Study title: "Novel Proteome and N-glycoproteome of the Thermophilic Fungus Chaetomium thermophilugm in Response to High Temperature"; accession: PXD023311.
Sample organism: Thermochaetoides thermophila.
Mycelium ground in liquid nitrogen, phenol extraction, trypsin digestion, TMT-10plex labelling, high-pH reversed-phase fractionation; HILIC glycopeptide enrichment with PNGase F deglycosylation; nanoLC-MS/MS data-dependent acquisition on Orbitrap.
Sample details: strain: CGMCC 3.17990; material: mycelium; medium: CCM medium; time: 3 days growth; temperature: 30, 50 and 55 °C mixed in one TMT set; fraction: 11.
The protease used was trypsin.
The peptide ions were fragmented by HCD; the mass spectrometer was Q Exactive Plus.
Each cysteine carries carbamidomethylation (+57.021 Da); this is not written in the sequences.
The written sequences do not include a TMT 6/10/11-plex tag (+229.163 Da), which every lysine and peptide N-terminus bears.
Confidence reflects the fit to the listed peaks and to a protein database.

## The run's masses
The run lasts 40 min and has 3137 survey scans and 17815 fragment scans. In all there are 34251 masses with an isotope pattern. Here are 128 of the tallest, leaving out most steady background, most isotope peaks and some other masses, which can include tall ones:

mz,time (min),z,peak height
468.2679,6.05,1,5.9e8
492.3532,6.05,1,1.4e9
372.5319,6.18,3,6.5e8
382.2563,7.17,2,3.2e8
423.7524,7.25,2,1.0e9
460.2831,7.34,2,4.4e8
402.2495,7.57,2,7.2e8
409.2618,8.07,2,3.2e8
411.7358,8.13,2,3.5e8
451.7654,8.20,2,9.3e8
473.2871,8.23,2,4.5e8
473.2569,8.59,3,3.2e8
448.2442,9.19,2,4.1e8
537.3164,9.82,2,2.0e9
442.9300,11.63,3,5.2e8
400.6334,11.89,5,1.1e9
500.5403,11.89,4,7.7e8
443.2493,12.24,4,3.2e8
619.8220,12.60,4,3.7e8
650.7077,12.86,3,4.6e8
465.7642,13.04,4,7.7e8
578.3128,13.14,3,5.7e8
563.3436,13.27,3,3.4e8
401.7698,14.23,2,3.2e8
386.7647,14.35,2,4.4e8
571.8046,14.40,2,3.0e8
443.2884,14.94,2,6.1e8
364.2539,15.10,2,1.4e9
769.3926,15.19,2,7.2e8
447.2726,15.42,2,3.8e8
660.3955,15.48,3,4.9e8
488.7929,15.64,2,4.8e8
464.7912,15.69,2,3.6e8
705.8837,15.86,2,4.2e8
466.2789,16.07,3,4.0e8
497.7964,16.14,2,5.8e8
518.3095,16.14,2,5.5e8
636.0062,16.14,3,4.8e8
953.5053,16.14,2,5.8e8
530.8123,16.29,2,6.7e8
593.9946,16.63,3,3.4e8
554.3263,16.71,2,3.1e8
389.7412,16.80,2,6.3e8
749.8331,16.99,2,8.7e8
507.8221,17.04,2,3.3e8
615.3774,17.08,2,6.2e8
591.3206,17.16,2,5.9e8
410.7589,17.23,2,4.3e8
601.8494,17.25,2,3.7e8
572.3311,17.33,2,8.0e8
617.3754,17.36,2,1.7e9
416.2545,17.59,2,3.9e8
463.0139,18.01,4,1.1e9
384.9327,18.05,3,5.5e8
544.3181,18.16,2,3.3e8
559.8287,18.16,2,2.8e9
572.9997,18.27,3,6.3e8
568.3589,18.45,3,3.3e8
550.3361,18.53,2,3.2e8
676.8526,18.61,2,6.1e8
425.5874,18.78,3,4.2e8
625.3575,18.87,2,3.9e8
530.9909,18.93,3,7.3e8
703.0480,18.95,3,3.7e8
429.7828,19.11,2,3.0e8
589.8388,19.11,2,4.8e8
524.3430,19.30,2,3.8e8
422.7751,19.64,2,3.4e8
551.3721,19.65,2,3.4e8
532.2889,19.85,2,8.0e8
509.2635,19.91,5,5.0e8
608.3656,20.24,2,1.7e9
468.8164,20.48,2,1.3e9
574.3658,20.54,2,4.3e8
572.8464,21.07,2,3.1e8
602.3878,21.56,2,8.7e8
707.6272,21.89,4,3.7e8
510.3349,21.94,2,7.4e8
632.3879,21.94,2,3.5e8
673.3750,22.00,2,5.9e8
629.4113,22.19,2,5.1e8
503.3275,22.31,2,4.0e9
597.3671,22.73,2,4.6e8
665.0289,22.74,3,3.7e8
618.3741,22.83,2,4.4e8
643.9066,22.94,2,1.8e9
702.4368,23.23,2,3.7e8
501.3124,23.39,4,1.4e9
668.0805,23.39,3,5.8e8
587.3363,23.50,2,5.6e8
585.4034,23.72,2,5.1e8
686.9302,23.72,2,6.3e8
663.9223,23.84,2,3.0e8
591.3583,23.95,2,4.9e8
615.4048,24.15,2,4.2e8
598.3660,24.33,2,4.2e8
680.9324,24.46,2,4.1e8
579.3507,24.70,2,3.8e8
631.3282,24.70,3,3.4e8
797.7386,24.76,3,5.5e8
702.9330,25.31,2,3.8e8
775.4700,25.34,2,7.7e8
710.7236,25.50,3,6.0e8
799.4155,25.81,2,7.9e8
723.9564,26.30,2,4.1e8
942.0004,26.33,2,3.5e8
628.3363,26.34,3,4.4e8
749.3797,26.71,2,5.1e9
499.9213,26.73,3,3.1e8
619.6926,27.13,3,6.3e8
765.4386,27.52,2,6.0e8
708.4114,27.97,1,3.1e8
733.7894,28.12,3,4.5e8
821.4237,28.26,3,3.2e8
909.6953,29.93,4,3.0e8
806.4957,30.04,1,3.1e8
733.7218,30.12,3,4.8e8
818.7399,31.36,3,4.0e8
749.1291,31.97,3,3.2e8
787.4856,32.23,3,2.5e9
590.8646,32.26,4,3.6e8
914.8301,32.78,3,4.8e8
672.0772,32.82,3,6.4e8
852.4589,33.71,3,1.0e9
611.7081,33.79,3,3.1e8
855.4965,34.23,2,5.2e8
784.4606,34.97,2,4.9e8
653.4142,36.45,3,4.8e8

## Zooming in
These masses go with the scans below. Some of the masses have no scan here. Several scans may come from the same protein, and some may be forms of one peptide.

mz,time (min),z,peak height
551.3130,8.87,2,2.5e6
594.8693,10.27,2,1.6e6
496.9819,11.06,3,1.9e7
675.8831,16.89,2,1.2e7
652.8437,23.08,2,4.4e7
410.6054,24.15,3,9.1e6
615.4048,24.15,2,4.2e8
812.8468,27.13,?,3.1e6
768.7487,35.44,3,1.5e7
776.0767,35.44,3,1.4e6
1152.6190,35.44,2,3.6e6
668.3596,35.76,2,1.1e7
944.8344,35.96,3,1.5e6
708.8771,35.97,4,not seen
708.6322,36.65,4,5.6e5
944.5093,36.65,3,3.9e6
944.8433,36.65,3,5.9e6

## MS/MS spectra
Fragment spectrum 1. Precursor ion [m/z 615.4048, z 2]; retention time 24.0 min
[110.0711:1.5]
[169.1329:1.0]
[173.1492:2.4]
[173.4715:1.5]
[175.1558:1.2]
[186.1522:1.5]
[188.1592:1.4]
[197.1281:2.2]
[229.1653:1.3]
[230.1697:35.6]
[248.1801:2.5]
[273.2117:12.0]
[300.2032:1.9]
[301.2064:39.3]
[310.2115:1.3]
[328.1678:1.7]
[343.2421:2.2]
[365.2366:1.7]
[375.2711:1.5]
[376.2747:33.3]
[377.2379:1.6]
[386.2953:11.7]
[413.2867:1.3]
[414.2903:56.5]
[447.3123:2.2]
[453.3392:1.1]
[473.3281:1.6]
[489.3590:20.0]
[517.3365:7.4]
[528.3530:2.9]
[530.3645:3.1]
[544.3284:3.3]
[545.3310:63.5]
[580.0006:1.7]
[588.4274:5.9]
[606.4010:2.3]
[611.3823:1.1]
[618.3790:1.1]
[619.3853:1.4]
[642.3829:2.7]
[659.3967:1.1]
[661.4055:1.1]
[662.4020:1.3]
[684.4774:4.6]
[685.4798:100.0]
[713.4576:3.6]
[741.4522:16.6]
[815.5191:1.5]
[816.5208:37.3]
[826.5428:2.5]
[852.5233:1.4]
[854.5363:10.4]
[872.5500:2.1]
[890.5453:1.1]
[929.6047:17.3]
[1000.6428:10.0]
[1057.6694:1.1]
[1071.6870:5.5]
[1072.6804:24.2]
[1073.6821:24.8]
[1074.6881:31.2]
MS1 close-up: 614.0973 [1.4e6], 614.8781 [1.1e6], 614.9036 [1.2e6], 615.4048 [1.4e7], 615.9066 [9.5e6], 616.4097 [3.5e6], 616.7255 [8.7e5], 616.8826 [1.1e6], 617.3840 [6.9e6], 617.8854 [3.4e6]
Peak identities: y1 376.2747, y2 489.3590, y3 588.4274, y4 685.4798, y4++ 343.2421, y5 816.5208, y6 929.6047, b1 301.2064, b2 414.2903, b3 545.3310, b4 642.3829, b5 741.4522, b6 854.5363, a1 273.2117, a2 386.2953, a3 517.3365, a5 713.4576, a6 826.5428, precursor-H2O++ 606.4010, internal PV-CO 169.1329, internal PV 197.1281, internal PVI 310.2115, internal MPV 328.1678, cleaved tag 230.1697
Proposed peptides:
* AIMPVIK: 99%
Source protein: ATP-dependent RNA helicase eIF4A (CTHT_0067210, G0SGQ7, Chaetomium thermophilum)

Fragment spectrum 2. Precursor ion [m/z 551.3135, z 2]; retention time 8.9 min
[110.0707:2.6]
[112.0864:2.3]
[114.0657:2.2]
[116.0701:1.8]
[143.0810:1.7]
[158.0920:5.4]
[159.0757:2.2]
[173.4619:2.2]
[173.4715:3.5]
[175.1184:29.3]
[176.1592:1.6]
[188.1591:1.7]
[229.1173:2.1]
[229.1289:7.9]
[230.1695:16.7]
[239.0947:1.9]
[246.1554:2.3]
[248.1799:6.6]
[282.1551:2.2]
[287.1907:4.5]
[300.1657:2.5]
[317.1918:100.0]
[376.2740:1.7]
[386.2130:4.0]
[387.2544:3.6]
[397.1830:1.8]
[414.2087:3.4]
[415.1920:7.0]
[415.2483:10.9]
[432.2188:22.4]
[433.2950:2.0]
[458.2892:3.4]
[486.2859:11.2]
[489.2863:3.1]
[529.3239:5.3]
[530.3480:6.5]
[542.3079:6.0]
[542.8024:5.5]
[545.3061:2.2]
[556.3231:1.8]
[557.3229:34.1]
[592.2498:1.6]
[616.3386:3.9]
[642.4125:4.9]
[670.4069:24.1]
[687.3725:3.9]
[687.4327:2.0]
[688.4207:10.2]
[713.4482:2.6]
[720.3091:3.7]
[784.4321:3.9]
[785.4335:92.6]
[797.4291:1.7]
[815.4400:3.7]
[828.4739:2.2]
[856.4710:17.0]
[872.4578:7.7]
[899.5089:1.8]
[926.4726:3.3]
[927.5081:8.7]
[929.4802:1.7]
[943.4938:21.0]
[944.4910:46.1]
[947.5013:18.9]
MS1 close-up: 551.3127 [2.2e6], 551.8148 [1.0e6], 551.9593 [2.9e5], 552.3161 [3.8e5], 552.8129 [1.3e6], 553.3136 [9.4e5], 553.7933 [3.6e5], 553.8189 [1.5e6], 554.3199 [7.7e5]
Peak identities: y1 175.1184, y2 246.1554, y3 317.1918, y4 432.2188, y5 545.3061, y6 616.3386, y7 687.3725, y8 815.4400, b1 287.1907, b2 415.2483, b3 486.2859, b4 557.3229, b5 670.4069, b6 785.4335, b7 856.4710, b8 927.5081, y1-NH3 158.0920, y2-NH3 229.1289, y3-NH3 300.1657, y4-H2O 414.2087, y4-NH3 415.1920, a2 387.2544, a3 458.2892, a4 529.3239, a5 642.4125, a7 828.4739, a8 899.5089, precursor-H2O++ 542.3079, precursor-NH3++ 542.8024, internal AA 143.0810, internal LN[Deamidated] 229.1173, imm(R-NH3) 112.0864, cleaved tag 230.1695
Proposed peptides:
* GQAALN[Deamidated]AAR: 99%
Source protein: Multiprotein-bridging factor 1 (CTHT_0051400, G0SDD5, Chaetomium thermophilum)

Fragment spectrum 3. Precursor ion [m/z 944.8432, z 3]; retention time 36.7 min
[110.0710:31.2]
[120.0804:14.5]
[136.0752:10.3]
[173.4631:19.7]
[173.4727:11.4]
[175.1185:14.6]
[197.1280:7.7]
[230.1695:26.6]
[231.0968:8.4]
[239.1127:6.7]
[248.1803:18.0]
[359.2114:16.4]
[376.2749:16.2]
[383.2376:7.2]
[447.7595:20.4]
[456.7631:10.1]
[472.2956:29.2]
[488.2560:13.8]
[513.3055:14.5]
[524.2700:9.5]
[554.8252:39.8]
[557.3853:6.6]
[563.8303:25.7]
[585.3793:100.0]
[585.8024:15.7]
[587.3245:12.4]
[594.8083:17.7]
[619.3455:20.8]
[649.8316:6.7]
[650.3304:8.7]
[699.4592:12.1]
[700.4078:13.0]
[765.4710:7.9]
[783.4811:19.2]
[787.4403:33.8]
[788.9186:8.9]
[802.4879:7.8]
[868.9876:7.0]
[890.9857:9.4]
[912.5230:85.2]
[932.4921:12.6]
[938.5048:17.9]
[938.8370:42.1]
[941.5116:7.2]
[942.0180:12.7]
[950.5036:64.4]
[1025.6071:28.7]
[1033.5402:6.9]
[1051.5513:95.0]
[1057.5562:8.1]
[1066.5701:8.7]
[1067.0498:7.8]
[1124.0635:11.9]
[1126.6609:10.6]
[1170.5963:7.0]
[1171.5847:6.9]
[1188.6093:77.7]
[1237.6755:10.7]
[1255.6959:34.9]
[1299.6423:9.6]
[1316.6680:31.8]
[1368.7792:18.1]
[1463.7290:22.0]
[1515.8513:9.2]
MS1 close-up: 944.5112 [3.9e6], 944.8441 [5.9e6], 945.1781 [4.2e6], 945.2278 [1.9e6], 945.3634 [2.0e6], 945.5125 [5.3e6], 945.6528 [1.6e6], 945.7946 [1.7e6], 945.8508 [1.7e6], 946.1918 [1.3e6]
Peak identities: y1 175.1185, y4 488.2560, y5 587.3245, y6 700.4078, y7 787.4403, y8 950.5036, y9 1051.5513, y10 1188.6093, y10++ 594.8083, y11 1316.6680, y12 1463.7290, y13++ 788.9186, y19++ 1124.0635, b1 359.2114, b2 472.2956, b3 585.3793, b5 783.4811, b6 912.5230, b7 1025.6071, b8 1126.6609, b9 1255.6959, b10 1368.7792, b11 1515.8513, b13++ 890.9857, b14++ 941.5116, y8-H2O 932.4921, y9-H2O 1033.5402, y10-H2O 1170.5963, y10-NH3 1171.5847, y10-H2O++ 585.8024, y11-NH3 1299.6423, y11-H2O++ 649.8316, y11-NH3++ 650.3304, b5-H2O 765.4710, b9-H2O 1237.6755, b16-H2O++ 1057.5562, a3 557.3853, precursor-H2O+++ 938.5048, precursor-NH3+++ 938.8370, internal TE 231.0968, internal HT 239.1127, imm(H) 110.0710, imm(F) 120.0804, imm(Y) 136.0752, cleaved tag 230.1695, b14++ M+1 942.0180
Proposed peptides:
* ELLPTEITELFQHTYSLVQNAR selected as M+1: 99%
Source protein: 2-isopropylmalate synthase (CTHT_0012270, G0S142, Chaetomium thermophilum)

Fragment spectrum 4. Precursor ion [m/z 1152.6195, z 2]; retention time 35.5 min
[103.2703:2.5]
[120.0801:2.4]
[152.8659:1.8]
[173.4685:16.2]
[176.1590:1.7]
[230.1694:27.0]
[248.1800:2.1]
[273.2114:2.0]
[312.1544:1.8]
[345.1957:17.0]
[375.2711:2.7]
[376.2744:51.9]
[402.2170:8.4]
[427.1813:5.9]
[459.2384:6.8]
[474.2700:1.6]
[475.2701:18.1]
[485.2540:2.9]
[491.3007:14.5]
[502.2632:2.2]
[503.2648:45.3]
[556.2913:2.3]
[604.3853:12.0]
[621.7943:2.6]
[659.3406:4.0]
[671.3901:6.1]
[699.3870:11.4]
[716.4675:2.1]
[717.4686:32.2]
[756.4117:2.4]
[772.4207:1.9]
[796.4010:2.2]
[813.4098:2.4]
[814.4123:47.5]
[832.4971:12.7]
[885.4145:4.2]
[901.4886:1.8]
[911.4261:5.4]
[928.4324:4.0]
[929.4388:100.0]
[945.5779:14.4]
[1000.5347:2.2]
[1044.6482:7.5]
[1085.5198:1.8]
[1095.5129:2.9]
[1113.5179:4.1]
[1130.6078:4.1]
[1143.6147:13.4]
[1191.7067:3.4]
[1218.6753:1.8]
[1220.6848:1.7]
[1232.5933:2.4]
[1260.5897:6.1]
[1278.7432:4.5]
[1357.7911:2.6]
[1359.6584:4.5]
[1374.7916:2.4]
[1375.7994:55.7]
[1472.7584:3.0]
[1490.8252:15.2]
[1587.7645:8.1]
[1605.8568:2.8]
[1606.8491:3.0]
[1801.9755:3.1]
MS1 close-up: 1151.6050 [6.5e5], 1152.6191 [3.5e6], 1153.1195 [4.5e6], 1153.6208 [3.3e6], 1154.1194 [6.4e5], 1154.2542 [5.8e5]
Peak identities: y1 376.2744, y2 491.3007, y3 604.3853, y4 717.4686, y5 832.4971, y6 945.5779, y7 1044.6482, y8 1191.7067, y9 1278.7432, y10 1375.7994, y11 1490.8252, y12 1605.8568, y14 1801.9755, y14++ 901.4886, b1 345.1957, b2 402.2170, b3 503.2648, b5 699.3870, b6 814.4123, b7 929.4388, b9 1113.5179, b10 1260.5897, b11 1359.6584, b13 1587.7645, y2-NH3 474.2700, y10-H2O 1357.7911, b3-H2O 485.2540, b6-H2O 796.4010, b7-H2O 911.4261, b9-H2O 1095.5129, a3 475.2701, a5 671.3901, a10 1232.5933, precursor-H2O++ 1143.6147, internal PVD 312.1544, internal PVDD 427.1813, internal PSFVLD 659.3406, imm(F) 120.0801, cleaved tag 230.1694, y12 M+1 1606.8491
Proposed peptides:
* DGTPVDDPSFVLDLLDK: 99%
Source protein: Aminotransferase-like protein (CTHT_0055130, G0SBX4, Chaetomium thermophilum)

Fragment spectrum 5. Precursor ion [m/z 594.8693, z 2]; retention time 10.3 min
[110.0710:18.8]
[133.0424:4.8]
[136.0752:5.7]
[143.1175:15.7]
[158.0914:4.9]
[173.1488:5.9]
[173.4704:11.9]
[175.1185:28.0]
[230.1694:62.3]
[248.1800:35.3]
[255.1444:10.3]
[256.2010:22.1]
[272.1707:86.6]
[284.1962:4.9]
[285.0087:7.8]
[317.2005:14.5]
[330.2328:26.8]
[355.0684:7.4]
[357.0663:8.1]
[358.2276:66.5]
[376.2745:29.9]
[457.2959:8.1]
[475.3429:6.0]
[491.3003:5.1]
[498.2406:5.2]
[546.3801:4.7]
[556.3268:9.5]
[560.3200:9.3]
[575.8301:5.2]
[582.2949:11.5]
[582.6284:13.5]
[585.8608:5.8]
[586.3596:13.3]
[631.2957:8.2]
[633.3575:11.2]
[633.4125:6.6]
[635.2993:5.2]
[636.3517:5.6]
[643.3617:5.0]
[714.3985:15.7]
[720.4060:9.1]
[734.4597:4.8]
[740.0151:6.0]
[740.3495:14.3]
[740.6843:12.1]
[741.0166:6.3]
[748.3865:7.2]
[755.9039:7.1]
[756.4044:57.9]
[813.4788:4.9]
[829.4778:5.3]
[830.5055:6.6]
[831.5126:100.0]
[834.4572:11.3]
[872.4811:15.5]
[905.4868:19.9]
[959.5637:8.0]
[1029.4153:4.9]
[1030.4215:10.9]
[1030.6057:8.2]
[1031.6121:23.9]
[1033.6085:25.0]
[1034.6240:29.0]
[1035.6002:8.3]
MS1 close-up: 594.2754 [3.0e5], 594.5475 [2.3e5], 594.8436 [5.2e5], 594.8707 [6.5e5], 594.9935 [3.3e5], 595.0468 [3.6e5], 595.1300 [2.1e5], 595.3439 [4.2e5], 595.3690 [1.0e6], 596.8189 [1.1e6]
Peak identities: y1 376.2745, y2 475.3429, y3 546.3801, y4 633.4125, y5 734.4597, y6 831.5126, b1 358.2276, b3 556.3268, b4 643.3617, b5 714.3985, a1 330.2328, precursor-H2O++ 585.8608, precursor-NH3++ 586.3596, cleaved tag 230.1694
Proposed peptides:
* QPTSAVK: 99%
Source protein: Oxidoreductase-like protein (CTHT_0023920, G0S533, Chaetomium thermophilum)

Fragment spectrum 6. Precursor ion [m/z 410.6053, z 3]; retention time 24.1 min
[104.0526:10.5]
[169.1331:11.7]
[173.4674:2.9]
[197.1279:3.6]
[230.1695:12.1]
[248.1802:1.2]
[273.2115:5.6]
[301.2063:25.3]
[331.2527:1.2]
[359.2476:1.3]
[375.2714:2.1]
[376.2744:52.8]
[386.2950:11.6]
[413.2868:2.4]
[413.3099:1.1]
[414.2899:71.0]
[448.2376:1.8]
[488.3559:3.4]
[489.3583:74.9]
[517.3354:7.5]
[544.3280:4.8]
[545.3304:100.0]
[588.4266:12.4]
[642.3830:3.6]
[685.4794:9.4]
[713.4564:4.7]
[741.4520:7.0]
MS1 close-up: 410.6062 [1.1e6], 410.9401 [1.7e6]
Same neutral mass as scan 1, in a different charge state and at about the same time. The peaks in common include scan 1's b2, b3, b4, b5, y1, y2, y3 and y4.
Peak identities: y1 376.2744, y2 489.3583, y3 588.4266, y4 685.4794, b1 301.2063, b2 414.2899, b3 545.3304, b4 642.3830, b5 741.4520, y1-NH3 359.2476, a1 273.2115, a2 386.2950, a3 517.3354, a5 713.4564, internal PV-CO 169.1331, internal PV 197.1279, imm(M) 104.0526, cleaved tag 230.1695
Proposed peptides:
* AIMPVIK: 99%
Source protein: ATP-dependent RNA helicase eIF4A (CTHT_0067210, G0SGQ7, Chaetomium thermophilum)

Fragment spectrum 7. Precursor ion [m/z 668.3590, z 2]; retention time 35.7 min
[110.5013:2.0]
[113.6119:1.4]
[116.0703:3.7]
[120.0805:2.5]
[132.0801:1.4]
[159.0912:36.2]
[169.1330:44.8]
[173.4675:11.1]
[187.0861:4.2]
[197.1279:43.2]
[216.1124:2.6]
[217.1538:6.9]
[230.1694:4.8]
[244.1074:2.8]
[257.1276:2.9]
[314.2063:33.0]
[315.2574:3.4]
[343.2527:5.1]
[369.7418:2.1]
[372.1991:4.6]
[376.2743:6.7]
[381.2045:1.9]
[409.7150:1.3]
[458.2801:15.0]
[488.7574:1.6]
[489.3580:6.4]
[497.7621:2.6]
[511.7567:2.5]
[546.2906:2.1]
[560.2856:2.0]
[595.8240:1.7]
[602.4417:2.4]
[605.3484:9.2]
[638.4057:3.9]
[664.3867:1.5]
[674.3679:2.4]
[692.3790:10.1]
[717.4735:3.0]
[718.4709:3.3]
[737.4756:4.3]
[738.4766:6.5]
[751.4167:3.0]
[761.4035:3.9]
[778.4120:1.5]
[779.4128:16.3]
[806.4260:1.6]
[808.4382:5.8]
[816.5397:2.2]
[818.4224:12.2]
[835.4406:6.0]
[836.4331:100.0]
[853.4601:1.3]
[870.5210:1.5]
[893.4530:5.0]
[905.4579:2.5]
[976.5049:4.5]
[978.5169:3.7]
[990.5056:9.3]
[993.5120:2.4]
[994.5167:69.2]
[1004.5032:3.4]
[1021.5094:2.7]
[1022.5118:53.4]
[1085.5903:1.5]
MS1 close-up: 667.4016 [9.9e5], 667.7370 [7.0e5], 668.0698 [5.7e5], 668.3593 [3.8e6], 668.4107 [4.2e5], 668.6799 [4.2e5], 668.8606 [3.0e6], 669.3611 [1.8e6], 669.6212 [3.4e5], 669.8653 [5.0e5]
Peak identities: y2 217.1538, y3 314.2063, b1 343.2527, b2 458.2801, b3 605.3484, b4 692.3790, b5 779.4128, b6 836.4331, b7 1022.5118, b4-H2O 674.3679, b5-H2O 761.4035, b6-H2O 818.4224, b7-H2O 1004.5032, a1 315.2574, a4 664.3867, a5 751.4167, a6 808.4382, a7 994.5167, internal PV-CO 169.1330, internal PV 197.1279, internal GW-CO 216.1124, internal GW 244.1074, imm(F) 120.0805, imm(W) 159.0912, cleaved tag 230.1694
Proposed peptides:
* IDFSSGWPVV: 99%
Source protein: Endo-1,5-alpha-L-arabinanase A (CTHT_0020850, G0S3F7, Chaetomium thermophilum)

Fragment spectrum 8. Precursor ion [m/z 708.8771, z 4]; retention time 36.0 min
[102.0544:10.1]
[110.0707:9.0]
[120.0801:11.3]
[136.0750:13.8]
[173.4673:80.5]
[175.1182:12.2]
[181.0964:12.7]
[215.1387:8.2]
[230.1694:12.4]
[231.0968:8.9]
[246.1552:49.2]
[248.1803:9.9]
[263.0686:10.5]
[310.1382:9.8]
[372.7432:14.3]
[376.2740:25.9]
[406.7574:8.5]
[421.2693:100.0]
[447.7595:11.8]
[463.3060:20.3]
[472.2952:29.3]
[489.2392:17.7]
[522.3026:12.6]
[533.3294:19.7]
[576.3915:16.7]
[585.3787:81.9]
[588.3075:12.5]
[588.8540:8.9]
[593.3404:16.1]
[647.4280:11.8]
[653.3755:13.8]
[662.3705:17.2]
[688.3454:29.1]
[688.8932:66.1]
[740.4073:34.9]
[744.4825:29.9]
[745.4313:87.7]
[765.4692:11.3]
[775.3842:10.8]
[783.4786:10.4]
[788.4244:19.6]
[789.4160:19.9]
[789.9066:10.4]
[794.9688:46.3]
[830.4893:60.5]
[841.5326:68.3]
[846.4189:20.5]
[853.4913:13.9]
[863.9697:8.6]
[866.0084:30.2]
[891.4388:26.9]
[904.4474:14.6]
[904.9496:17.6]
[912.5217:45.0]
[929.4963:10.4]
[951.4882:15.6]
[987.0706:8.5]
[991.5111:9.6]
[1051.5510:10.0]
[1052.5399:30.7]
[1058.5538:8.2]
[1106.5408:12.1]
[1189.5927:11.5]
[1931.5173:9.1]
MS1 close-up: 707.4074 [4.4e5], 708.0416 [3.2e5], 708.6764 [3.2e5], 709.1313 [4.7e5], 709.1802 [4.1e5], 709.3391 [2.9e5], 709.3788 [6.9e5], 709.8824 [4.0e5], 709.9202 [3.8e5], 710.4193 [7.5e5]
Peak identities: y1 175.1182, y2 246.1552, y3++ 181.0964, y4 489.2392, y5 588.3075, y7 788.4244, y8 951.4882, y9 1052.5399, y10 1189.5927, y15++ 904.4474, b2 472.2952, b3 585.3787, b5 783.4786, b6 912.5217, b5-H2O 765.4692, imm(E) 102.0544, imm(H) 110.0707, imm(F) 120.0801, imm(Y) 136.0750, cleaved tag 230.1694, y15++ M+1 904.9496
Proposed peptides:
* ELLPTEITELFQHTYSLVQN[Deamidated]AR: 95%
* ELLPTEITELFQHTYSLVQ[Deamidated]NAR: 5%
Source protein: 2-isopropylmalate synthase (CTHT_0012270, G0S142, Chaetomium thermophilum)

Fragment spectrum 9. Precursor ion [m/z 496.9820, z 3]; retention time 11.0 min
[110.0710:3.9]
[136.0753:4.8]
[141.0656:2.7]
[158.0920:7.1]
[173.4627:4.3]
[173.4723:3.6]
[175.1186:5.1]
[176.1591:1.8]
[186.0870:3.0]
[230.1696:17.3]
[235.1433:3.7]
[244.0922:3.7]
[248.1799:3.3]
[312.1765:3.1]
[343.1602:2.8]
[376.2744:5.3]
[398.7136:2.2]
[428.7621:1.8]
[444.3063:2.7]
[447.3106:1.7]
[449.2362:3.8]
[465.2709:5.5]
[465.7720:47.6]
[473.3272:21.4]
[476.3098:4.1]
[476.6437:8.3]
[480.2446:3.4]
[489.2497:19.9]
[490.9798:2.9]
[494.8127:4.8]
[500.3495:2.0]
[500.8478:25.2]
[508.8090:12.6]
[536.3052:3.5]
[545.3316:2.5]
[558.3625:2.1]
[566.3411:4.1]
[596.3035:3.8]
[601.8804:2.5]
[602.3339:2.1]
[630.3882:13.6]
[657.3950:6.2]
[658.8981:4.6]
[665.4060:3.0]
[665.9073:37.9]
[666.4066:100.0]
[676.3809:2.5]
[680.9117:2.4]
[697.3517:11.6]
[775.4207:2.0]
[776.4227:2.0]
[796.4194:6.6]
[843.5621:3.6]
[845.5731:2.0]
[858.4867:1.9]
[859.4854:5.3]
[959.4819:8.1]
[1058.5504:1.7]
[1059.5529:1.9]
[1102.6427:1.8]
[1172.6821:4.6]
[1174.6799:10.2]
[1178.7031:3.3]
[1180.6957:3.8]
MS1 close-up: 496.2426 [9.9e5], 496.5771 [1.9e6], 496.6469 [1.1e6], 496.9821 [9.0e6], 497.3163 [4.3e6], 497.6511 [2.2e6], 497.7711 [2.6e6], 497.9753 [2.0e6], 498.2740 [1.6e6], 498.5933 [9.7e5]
Peak identities: y1 376.2744, y2 473.3272, y4++ 444.3063, y5++ 500.8478, y6++ 558.3625, y7++ 601.8804, b3 489.2497, b4 602.3339, b6++ 508.8090, precursor-H2O+++ 490.9798, cleaved tag 230.1696
Proposed peptides:
* GSDIGKPK: 99%
Source protein: Multiprotein-bridging factor 1 (CTHT_0051400, G0SDD5, Chaetomium thermophilum)

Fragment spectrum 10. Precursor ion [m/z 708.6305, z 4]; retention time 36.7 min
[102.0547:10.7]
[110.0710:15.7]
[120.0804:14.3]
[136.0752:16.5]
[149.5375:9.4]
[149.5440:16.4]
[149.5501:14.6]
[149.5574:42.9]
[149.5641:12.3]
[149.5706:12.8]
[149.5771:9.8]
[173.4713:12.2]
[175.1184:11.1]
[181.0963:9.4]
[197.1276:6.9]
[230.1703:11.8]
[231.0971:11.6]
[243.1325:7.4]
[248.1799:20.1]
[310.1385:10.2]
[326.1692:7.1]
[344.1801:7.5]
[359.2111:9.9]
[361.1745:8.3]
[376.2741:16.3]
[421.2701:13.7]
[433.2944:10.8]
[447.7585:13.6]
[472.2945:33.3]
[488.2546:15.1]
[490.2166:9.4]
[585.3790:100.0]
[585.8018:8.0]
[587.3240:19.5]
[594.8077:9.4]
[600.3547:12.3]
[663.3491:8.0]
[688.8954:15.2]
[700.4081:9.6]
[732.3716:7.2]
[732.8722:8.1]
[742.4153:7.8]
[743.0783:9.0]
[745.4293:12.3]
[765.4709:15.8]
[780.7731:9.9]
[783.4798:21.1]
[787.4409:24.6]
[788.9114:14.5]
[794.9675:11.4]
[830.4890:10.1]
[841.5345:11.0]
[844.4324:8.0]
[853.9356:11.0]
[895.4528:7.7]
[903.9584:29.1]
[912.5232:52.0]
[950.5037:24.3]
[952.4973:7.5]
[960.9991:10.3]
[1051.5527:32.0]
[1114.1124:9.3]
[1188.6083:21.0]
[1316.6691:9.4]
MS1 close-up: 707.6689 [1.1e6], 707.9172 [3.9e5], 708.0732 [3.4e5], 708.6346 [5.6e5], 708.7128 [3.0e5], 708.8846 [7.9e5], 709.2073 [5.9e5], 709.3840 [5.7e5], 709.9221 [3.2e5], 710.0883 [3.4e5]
Against scan 8, this peptide measures about 0.99 Da lighter. Recurring here: scan 8's b2, b3, b5, b6 and y1. Shifted by that mass: scan 8's y4 to 488.2546, y5 to 587.3240, y7 to 787.4409, y8 to 950.5037, y9 to 1051.5527.
Peak identities: y1 175.1184, y4 488.2546, y5 587.3240, y6 700.4081, y7 787.4409, y8 950.5037, y9 1051.5527, y10 1188.6083, y10++ 594.8077, y11 1316.6691, y12++ 732.3716, y13++ 788.9114, y15++ 903.9584, b1 359.2111, b2 472.2945, b3 585.3790, b5 783.4798, b6 912.5232, y10-H2O++ 585.8018, y14-H2O++ 844.4324, y15-NH3++ 895.4528, b5-H2O 765.4709, internal TE 231.0971, internal EI 243.1325, internal TEI-H2O 326.1692, internal TEI 344.1801, imm(E) 102.0547, imm(H) 110.0710, imm(F) 120.0804, imm(Y) 136.0752, cleaved tag 230.1703, y12++ M+1 732.8722
Proposed peptides:
* ELLPTEITELFQHTYSLVQNAR: 99%
Source protein: 2-isopropylmalate synthase (CTHT_0012270, G0S142, Chaetomium thermophilum)

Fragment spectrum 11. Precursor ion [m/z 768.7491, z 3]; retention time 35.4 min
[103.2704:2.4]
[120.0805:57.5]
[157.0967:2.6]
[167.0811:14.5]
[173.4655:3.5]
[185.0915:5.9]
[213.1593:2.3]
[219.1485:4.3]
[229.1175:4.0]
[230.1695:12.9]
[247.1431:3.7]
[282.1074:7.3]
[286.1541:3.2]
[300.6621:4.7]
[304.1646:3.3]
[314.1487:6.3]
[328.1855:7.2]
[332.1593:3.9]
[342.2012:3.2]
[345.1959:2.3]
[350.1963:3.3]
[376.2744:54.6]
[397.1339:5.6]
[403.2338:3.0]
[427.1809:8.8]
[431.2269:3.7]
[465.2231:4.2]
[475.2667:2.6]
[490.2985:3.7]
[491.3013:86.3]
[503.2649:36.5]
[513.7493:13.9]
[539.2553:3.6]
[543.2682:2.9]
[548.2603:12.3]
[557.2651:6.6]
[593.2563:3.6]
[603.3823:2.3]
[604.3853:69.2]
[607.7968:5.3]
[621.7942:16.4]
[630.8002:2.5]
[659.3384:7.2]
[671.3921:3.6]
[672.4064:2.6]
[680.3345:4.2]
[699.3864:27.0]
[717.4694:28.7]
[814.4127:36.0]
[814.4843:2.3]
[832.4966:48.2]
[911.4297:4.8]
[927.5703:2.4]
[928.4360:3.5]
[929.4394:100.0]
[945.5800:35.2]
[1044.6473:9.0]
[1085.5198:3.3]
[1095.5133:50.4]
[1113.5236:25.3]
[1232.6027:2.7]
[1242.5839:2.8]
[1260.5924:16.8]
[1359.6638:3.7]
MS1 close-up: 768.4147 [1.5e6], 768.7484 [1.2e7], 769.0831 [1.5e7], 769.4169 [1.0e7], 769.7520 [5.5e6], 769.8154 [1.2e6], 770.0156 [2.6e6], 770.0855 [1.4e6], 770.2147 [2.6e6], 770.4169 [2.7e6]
The same neutral mass as scan 4, in a different charge state and at about the same time. The peaks in common include that scan's b11, y1, y2, y3, y4, y5, y6 and y7.
Peak identities: y1 376.2744, y2 491.3013, y3 604.3853, y4 717.4694, y5 832.4966, y6 945.5800, y7 1044.6473, b1 345.1959, b3 503.2649, b5 699.3864, b6 814.4127, b7 929.4394, b9 1113.5236, b10 1260.5924, b11 1359.6638, y5-H2O 814.4843, y6-H2O 927.5703, b7-H2O 911.4297, b9-H2O 1095.5133, b10-H2O 1242.5839, a3 475.2667, a5 671.3921, a10 1232.6027, internal PS-CO 157.0967, internal PS-H2O 167.0811, internal PS 185.0915, internal VL 213.1593, internal FV-CO 219.1485, internal LD 229.1175, internal FV 247.1431, internal PSF-H2O 314.1487, internal VLD 328.1855, internal PSF 332.1593, internal LDL 342.2012, internal PVDD 427.1809, internal PSFV 431.2269, internal PSFVLD 659.3384, imm(F) 120.0805, cleaved tag 230.1695
Proposed peptides:
* DGTPVDDPSFVLDLLDK: 99%
Source protein: Aminotransferase-like protein (CTHT_0055130, G0SBX4, Chaetomium thermophilum)

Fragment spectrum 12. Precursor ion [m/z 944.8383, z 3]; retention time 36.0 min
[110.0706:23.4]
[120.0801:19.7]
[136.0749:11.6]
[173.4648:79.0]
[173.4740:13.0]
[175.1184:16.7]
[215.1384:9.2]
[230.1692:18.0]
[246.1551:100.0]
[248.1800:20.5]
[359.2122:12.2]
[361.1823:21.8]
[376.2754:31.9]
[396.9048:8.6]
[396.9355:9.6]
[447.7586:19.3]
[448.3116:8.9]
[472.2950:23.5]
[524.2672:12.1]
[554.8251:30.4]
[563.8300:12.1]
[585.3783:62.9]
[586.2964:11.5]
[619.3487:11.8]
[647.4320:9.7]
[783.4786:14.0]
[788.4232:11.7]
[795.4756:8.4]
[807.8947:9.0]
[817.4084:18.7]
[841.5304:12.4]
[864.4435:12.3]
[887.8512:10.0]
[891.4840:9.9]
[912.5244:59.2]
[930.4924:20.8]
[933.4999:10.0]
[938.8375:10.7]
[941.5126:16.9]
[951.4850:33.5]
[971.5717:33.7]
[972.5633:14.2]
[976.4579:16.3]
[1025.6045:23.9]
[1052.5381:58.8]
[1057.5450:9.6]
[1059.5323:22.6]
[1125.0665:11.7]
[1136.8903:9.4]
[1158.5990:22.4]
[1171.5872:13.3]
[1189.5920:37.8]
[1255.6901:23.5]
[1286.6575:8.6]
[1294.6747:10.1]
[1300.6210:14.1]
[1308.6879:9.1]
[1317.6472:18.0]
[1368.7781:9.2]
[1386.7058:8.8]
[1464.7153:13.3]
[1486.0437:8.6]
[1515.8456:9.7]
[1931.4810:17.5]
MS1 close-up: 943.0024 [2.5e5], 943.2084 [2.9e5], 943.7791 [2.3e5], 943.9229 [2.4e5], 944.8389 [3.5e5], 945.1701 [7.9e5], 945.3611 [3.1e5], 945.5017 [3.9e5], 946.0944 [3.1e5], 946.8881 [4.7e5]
The same neutral mass as scan 8, at another charge and at about the same time. The peaks in common include that scan's b5, b6, y1, y2, y7, y8, y9 and y10.
Peak identities: y1 175.1184, y2 246.1551, y3 361.1823, y7 788.4232, y8 951.4850, y9 1052.5381, y10 1189.5920, y11 1317.6472, y12 1464.7153, b1 359.2122, b2 472.2950, b3 585.3783, b5 783.4786, b6 912.5244, b7 1025.6045, b9 1255.6901, b10 1368.7781, b11 1515.8456, b14++ 941.5126, y10-H2O 1171.5872, y10-H2O++ 586.2964, y11-NH3 1300.6210, b16-H2O++ 1057.5450, precursor-H2O+++ 938.8375, internal IT 215.1384, imm(H) 110.0706, imm(F) 120.0801, imm(Y) 136.0749, cleaved tag 230.1692
Proposed peptides:
* ELLPTEITELFQHTYSLVQN[Deamidated]AR: 99%
Source protein: 2-isopropylmalate synthase (CTHT_0012270, G0S142, Chaetomium thermophilum)

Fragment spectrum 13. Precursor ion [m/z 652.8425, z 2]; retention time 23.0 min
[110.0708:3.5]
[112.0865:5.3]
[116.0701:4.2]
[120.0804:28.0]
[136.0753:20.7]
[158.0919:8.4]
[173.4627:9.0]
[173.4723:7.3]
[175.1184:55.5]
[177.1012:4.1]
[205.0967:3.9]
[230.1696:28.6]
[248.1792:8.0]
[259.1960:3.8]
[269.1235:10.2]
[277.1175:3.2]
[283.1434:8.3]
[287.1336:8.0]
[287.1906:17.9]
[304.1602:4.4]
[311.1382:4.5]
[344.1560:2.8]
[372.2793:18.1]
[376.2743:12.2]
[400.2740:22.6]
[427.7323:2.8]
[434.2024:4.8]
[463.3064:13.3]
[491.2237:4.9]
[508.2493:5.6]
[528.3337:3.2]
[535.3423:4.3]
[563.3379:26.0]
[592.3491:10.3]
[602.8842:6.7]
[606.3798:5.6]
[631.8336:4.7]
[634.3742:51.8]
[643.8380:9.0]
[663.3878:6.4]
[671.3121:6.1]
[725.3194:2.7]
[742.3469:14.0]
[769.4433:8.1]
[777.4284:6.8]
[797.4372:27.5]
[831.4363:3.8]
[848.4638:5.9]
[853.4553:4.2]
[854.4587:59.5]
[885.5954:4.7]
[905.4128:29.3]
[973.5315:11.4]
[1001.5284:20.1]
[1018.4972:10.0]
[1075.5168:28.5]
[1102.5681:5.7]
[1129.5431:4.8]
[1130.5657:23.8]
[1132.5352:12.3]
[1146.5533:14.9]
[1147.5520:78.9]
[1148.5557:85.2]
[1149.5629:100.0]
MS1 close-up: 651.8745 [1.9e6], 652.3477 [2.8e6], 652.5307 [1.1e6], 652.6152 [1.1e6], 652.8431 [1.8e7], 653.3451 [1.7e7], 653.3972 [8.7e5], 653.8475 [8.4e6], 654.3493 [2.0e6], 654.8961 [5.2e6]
Peak identities: y1 175.1184, y2 304.1602, y4 508.2493, y5 671.3121, y6 742.3469, y7 905.4128, y8 1018.4972, b1 287.1906, b2 400.2740, b3 563.3379, b4 634.3742, b5 797.4372, b6 854.4587, b7 1001.5284, b8 1130.5657, y1-NH3 158.0919, y2-NH3 287.1336, y3-NH3 434.2024, y4-NH3 491.2237, y6-NH3 725.3194, a1 259.1960, a2 372.2793, a3 535.3423, a4 606.3798, a5 769.4433, a7 973.5315, a8 1102.5681, precursor-H2O++ 643.8380, internal GF-CO 177.1012, internal GF 205.0967, internal FE 277.1175, imm(R-NH3) 112.0865, imm(F) 120.0804, imm(Y) 136.0753, cleaved tag 230.1696
Proposed peptides:
* GIYAYGFER: 99%
Source protein: ATP-dependent RNA helicase eIF4A (CTHT_0067210, G0SGQ7, Chaetomium thermophilum)

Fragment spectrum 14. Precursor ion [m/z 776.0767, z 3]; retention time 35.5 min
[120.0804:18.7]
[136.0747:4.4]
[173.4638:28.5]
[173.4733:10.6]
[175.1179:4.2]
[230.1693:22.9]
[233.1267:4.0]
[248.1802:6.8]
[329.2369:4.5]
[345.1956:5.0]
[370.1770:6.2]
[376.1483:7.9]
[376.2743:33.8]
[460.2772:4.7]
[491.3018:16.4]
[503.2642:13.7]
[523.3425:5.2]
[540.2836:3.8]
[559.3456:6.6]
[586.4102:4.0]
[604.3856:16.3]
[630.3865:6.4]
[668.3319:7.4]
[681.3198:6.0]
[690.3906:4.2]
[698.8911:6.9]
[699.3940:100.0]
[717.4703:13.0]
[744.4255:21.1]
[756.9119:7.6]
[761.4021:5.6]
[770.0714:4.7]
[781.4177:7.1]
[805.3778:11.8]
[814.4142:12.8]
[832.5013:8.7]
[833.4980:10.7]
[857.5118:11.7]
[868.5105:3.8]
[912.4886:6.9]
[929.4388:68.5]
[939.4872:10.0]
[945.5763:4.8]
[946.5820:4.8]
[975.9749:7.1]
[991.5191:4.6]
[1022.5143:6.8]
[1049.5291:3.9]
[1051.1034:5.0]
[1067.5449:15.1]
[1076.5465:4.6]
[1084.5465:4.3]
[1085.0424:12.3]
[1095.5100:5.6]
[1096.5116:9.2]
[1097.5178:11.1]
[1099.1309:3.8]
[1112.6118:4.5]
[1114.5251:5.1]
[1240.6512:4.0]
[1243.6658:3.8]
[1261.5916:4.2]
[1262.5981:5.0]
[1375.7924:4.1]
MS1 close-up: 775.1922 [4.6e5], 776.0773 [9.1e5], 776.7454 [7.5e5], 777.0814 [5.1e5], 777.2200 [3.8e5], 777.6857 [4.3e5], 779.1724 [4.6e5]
Peak identities: no assignments
Proposed peptides: unknown

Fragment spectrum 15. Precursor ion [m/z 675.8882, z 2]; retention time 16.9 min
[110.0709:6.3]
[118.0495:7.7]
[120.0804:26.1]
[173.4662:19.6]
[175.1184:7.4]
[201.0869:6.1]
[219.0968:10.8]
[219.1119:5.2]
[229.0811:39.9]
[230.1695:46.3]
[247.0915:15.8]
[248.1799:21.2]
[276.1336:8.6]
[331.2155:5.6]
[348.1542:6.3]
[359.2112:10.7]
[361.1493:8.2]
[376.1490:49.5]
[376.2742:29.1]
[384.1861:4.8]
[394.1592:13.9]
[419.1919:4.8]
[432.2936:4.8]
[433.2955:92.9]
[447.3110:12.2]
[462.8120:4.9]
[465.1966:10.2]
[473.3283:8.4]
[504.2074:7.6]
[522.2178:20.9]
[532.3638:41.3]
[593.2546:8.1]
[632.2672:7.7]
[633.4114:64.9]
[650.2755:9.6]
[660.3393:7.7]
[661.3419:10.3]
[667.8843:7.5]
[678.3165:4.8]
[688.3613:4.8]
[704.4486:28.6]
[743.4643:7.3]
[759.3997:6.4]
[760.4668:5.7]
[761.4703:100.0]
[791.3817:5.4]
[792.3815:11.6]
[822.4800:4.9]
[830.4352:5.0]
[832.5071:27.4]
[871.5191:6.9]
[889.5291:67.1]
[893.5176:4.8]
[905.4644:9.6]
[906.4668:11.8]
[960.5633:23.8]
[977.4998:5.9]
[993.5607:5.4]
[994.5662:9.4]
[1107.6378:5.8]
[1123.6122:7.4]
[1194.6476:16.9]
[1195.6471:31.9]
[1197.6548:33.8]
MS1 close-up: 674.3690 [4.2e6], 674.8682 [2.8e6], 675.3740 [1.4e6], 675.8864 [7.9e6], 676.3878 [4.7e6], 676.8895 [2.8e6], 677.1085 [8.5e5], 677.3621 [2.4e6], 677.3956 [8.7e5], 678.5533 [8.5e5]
Peak identities: y1 376.2742, y2 447.3110, b1 359.2112, b4 660.3393, b5 791.3817, a1 331.2155, cleaved tag 230.1695
Proposed peptides:
* ETAEMIAK: 90%
Source protein: Trafficking protein particle complex subunit BET3 (CTHT_0047240, G0S9U8, Chaetomium thermophilum)

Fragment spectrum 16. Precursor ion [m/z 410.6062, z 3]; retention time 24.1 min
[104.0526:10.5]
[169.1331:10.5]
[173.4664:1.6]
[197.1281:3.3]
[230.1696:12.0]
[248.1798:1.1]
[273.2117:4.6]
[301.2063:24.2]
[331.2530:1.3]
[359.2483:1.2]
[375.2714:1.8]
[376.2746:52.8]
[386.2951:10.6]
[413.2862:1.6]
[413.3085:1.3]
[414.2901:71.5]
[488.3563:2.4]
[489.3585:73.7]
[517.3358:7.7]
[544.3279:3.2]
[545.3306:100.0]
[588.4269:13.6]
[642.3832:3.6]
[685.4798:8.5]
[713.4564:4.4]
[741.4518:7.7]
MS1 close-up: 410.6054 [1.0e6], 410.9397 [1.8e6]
The same neutral mass as scan 1, in a different charge state and at about the same time. The peaks in common include that scan's b2, b3, b4, b5, y1, y2, y3 and y4.
Peak identities: y1 376.2746, y2 489.3585, y3 588.4269, y4 685.4798, b1 301.2063, b2 414.2901, b3 545.3306, b4 642.3832, b5 741.4518, y1-NH3 359.2483, a1 273.2117, a2 386.2951, a3 517.3358, a5 713.4564, internal PV-CO 169.1331, internal PV 197.1281, imm(M) 104.0526, cleaved tag 230.1696
Proposed peptides:
* AIMPVIK: 99%
Source protein: ATP-dependent RNA helicase eIF4A (CTHT_0067210, G0SGQ7, Chaetomium thermophilum)

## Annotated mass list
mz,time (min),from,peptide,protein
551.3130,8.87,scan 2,GQAALN[Deamidated]AAR,Multiprotein-bridging factor 1 (G0SDD5)
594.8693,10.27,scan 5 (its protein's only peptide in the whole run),QPTSAVK,Oxidoreductase-like protein (G0S533) (rests on one peptide)
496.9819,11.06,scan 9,GSDIGKPK,Multiprotein-bridging factor 1 (G0SDD5)
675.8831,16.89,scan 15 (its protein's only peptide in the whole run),ETAEMIAK,Trafficking protein particle complex subunit BET3 (G0S9U8) (rests on one peptide)
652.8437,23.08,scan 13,GIYAYGFER,ATP-dependent RNA helicase eIF4A (G0SGQ7)
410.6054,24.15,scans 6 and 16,AIMPVIK,ATP-dependent RNA helicase eIF4A (G0SGQ7)
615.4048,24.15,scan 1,AIMPVIK,ATP-dependent RNA helicase eIF4A (G0SGQ7)
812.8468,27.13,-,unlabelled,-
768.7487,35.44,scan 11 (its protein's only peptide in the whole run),DGTPVDDPSFVLDLLDK,Aminotransferase-like protein (G0SBX4) (rests on one peptide)
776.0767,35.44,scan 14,unlabelled,-
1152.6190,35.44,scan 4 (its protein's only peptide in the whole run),DGTPVDDPSFVLDLLDK,Aminotransferase-like protein (G0SBX4) (rests on one peptide)
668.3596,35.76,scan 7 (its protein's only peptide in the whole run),IDFSSGWPVV,"Endo-1,5-alpha-L-arabinanase A (G0S3F7) (rests on one peptide)"
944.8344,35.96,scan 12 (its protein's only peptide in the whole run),ELLPTEITELFQHTYSLVQN[Deamidated]AR,2-isopropylmalate synthase (G0S142) (rests on one peptide)
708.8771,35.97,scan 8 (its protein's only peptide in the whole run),ELLPTEITELFQHTYSLVQN[Deamidated]AR (site uncertain),2-isopropylmalate synthase (G0S142) (rests on one peptide)
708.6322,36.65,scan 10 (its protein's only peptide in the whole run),ELLPTEITELFQHTYSLVQNAR,2-isopropylmalate synthase (G0S142) (rests on one peptide)
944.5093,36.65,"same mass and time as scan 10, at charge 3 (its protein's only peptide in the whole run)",ELLPTEITELFQHTYSLVQNAR,2-isopropylmalate synthase (G0S142) (rests on one peptide)
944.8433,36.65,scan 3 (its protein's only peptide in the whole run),ELLPTEITELFQHTYSLVQNAR selected as M+1,2-isopropylmalate synthase (G0S142) (rests on one peptide)

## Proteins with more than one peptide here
- Scans 1, 6, 13 and 16: 2 peptides of ATP-dependent RNA helicase eIF4A (CTHT_0067210, G0SGQ7, Chaetomium thermophilum). These scans cover residues 38-46 and 54-60 of its 397 residues.
- Scans 2 and 9: 2 peptides of Multiprotein-bridging factor 1 (CTHT_0051400, G0SDD5, Chaetomium thermophilum). These scans cover residues 29-37 and 148-155 of its 162 residues.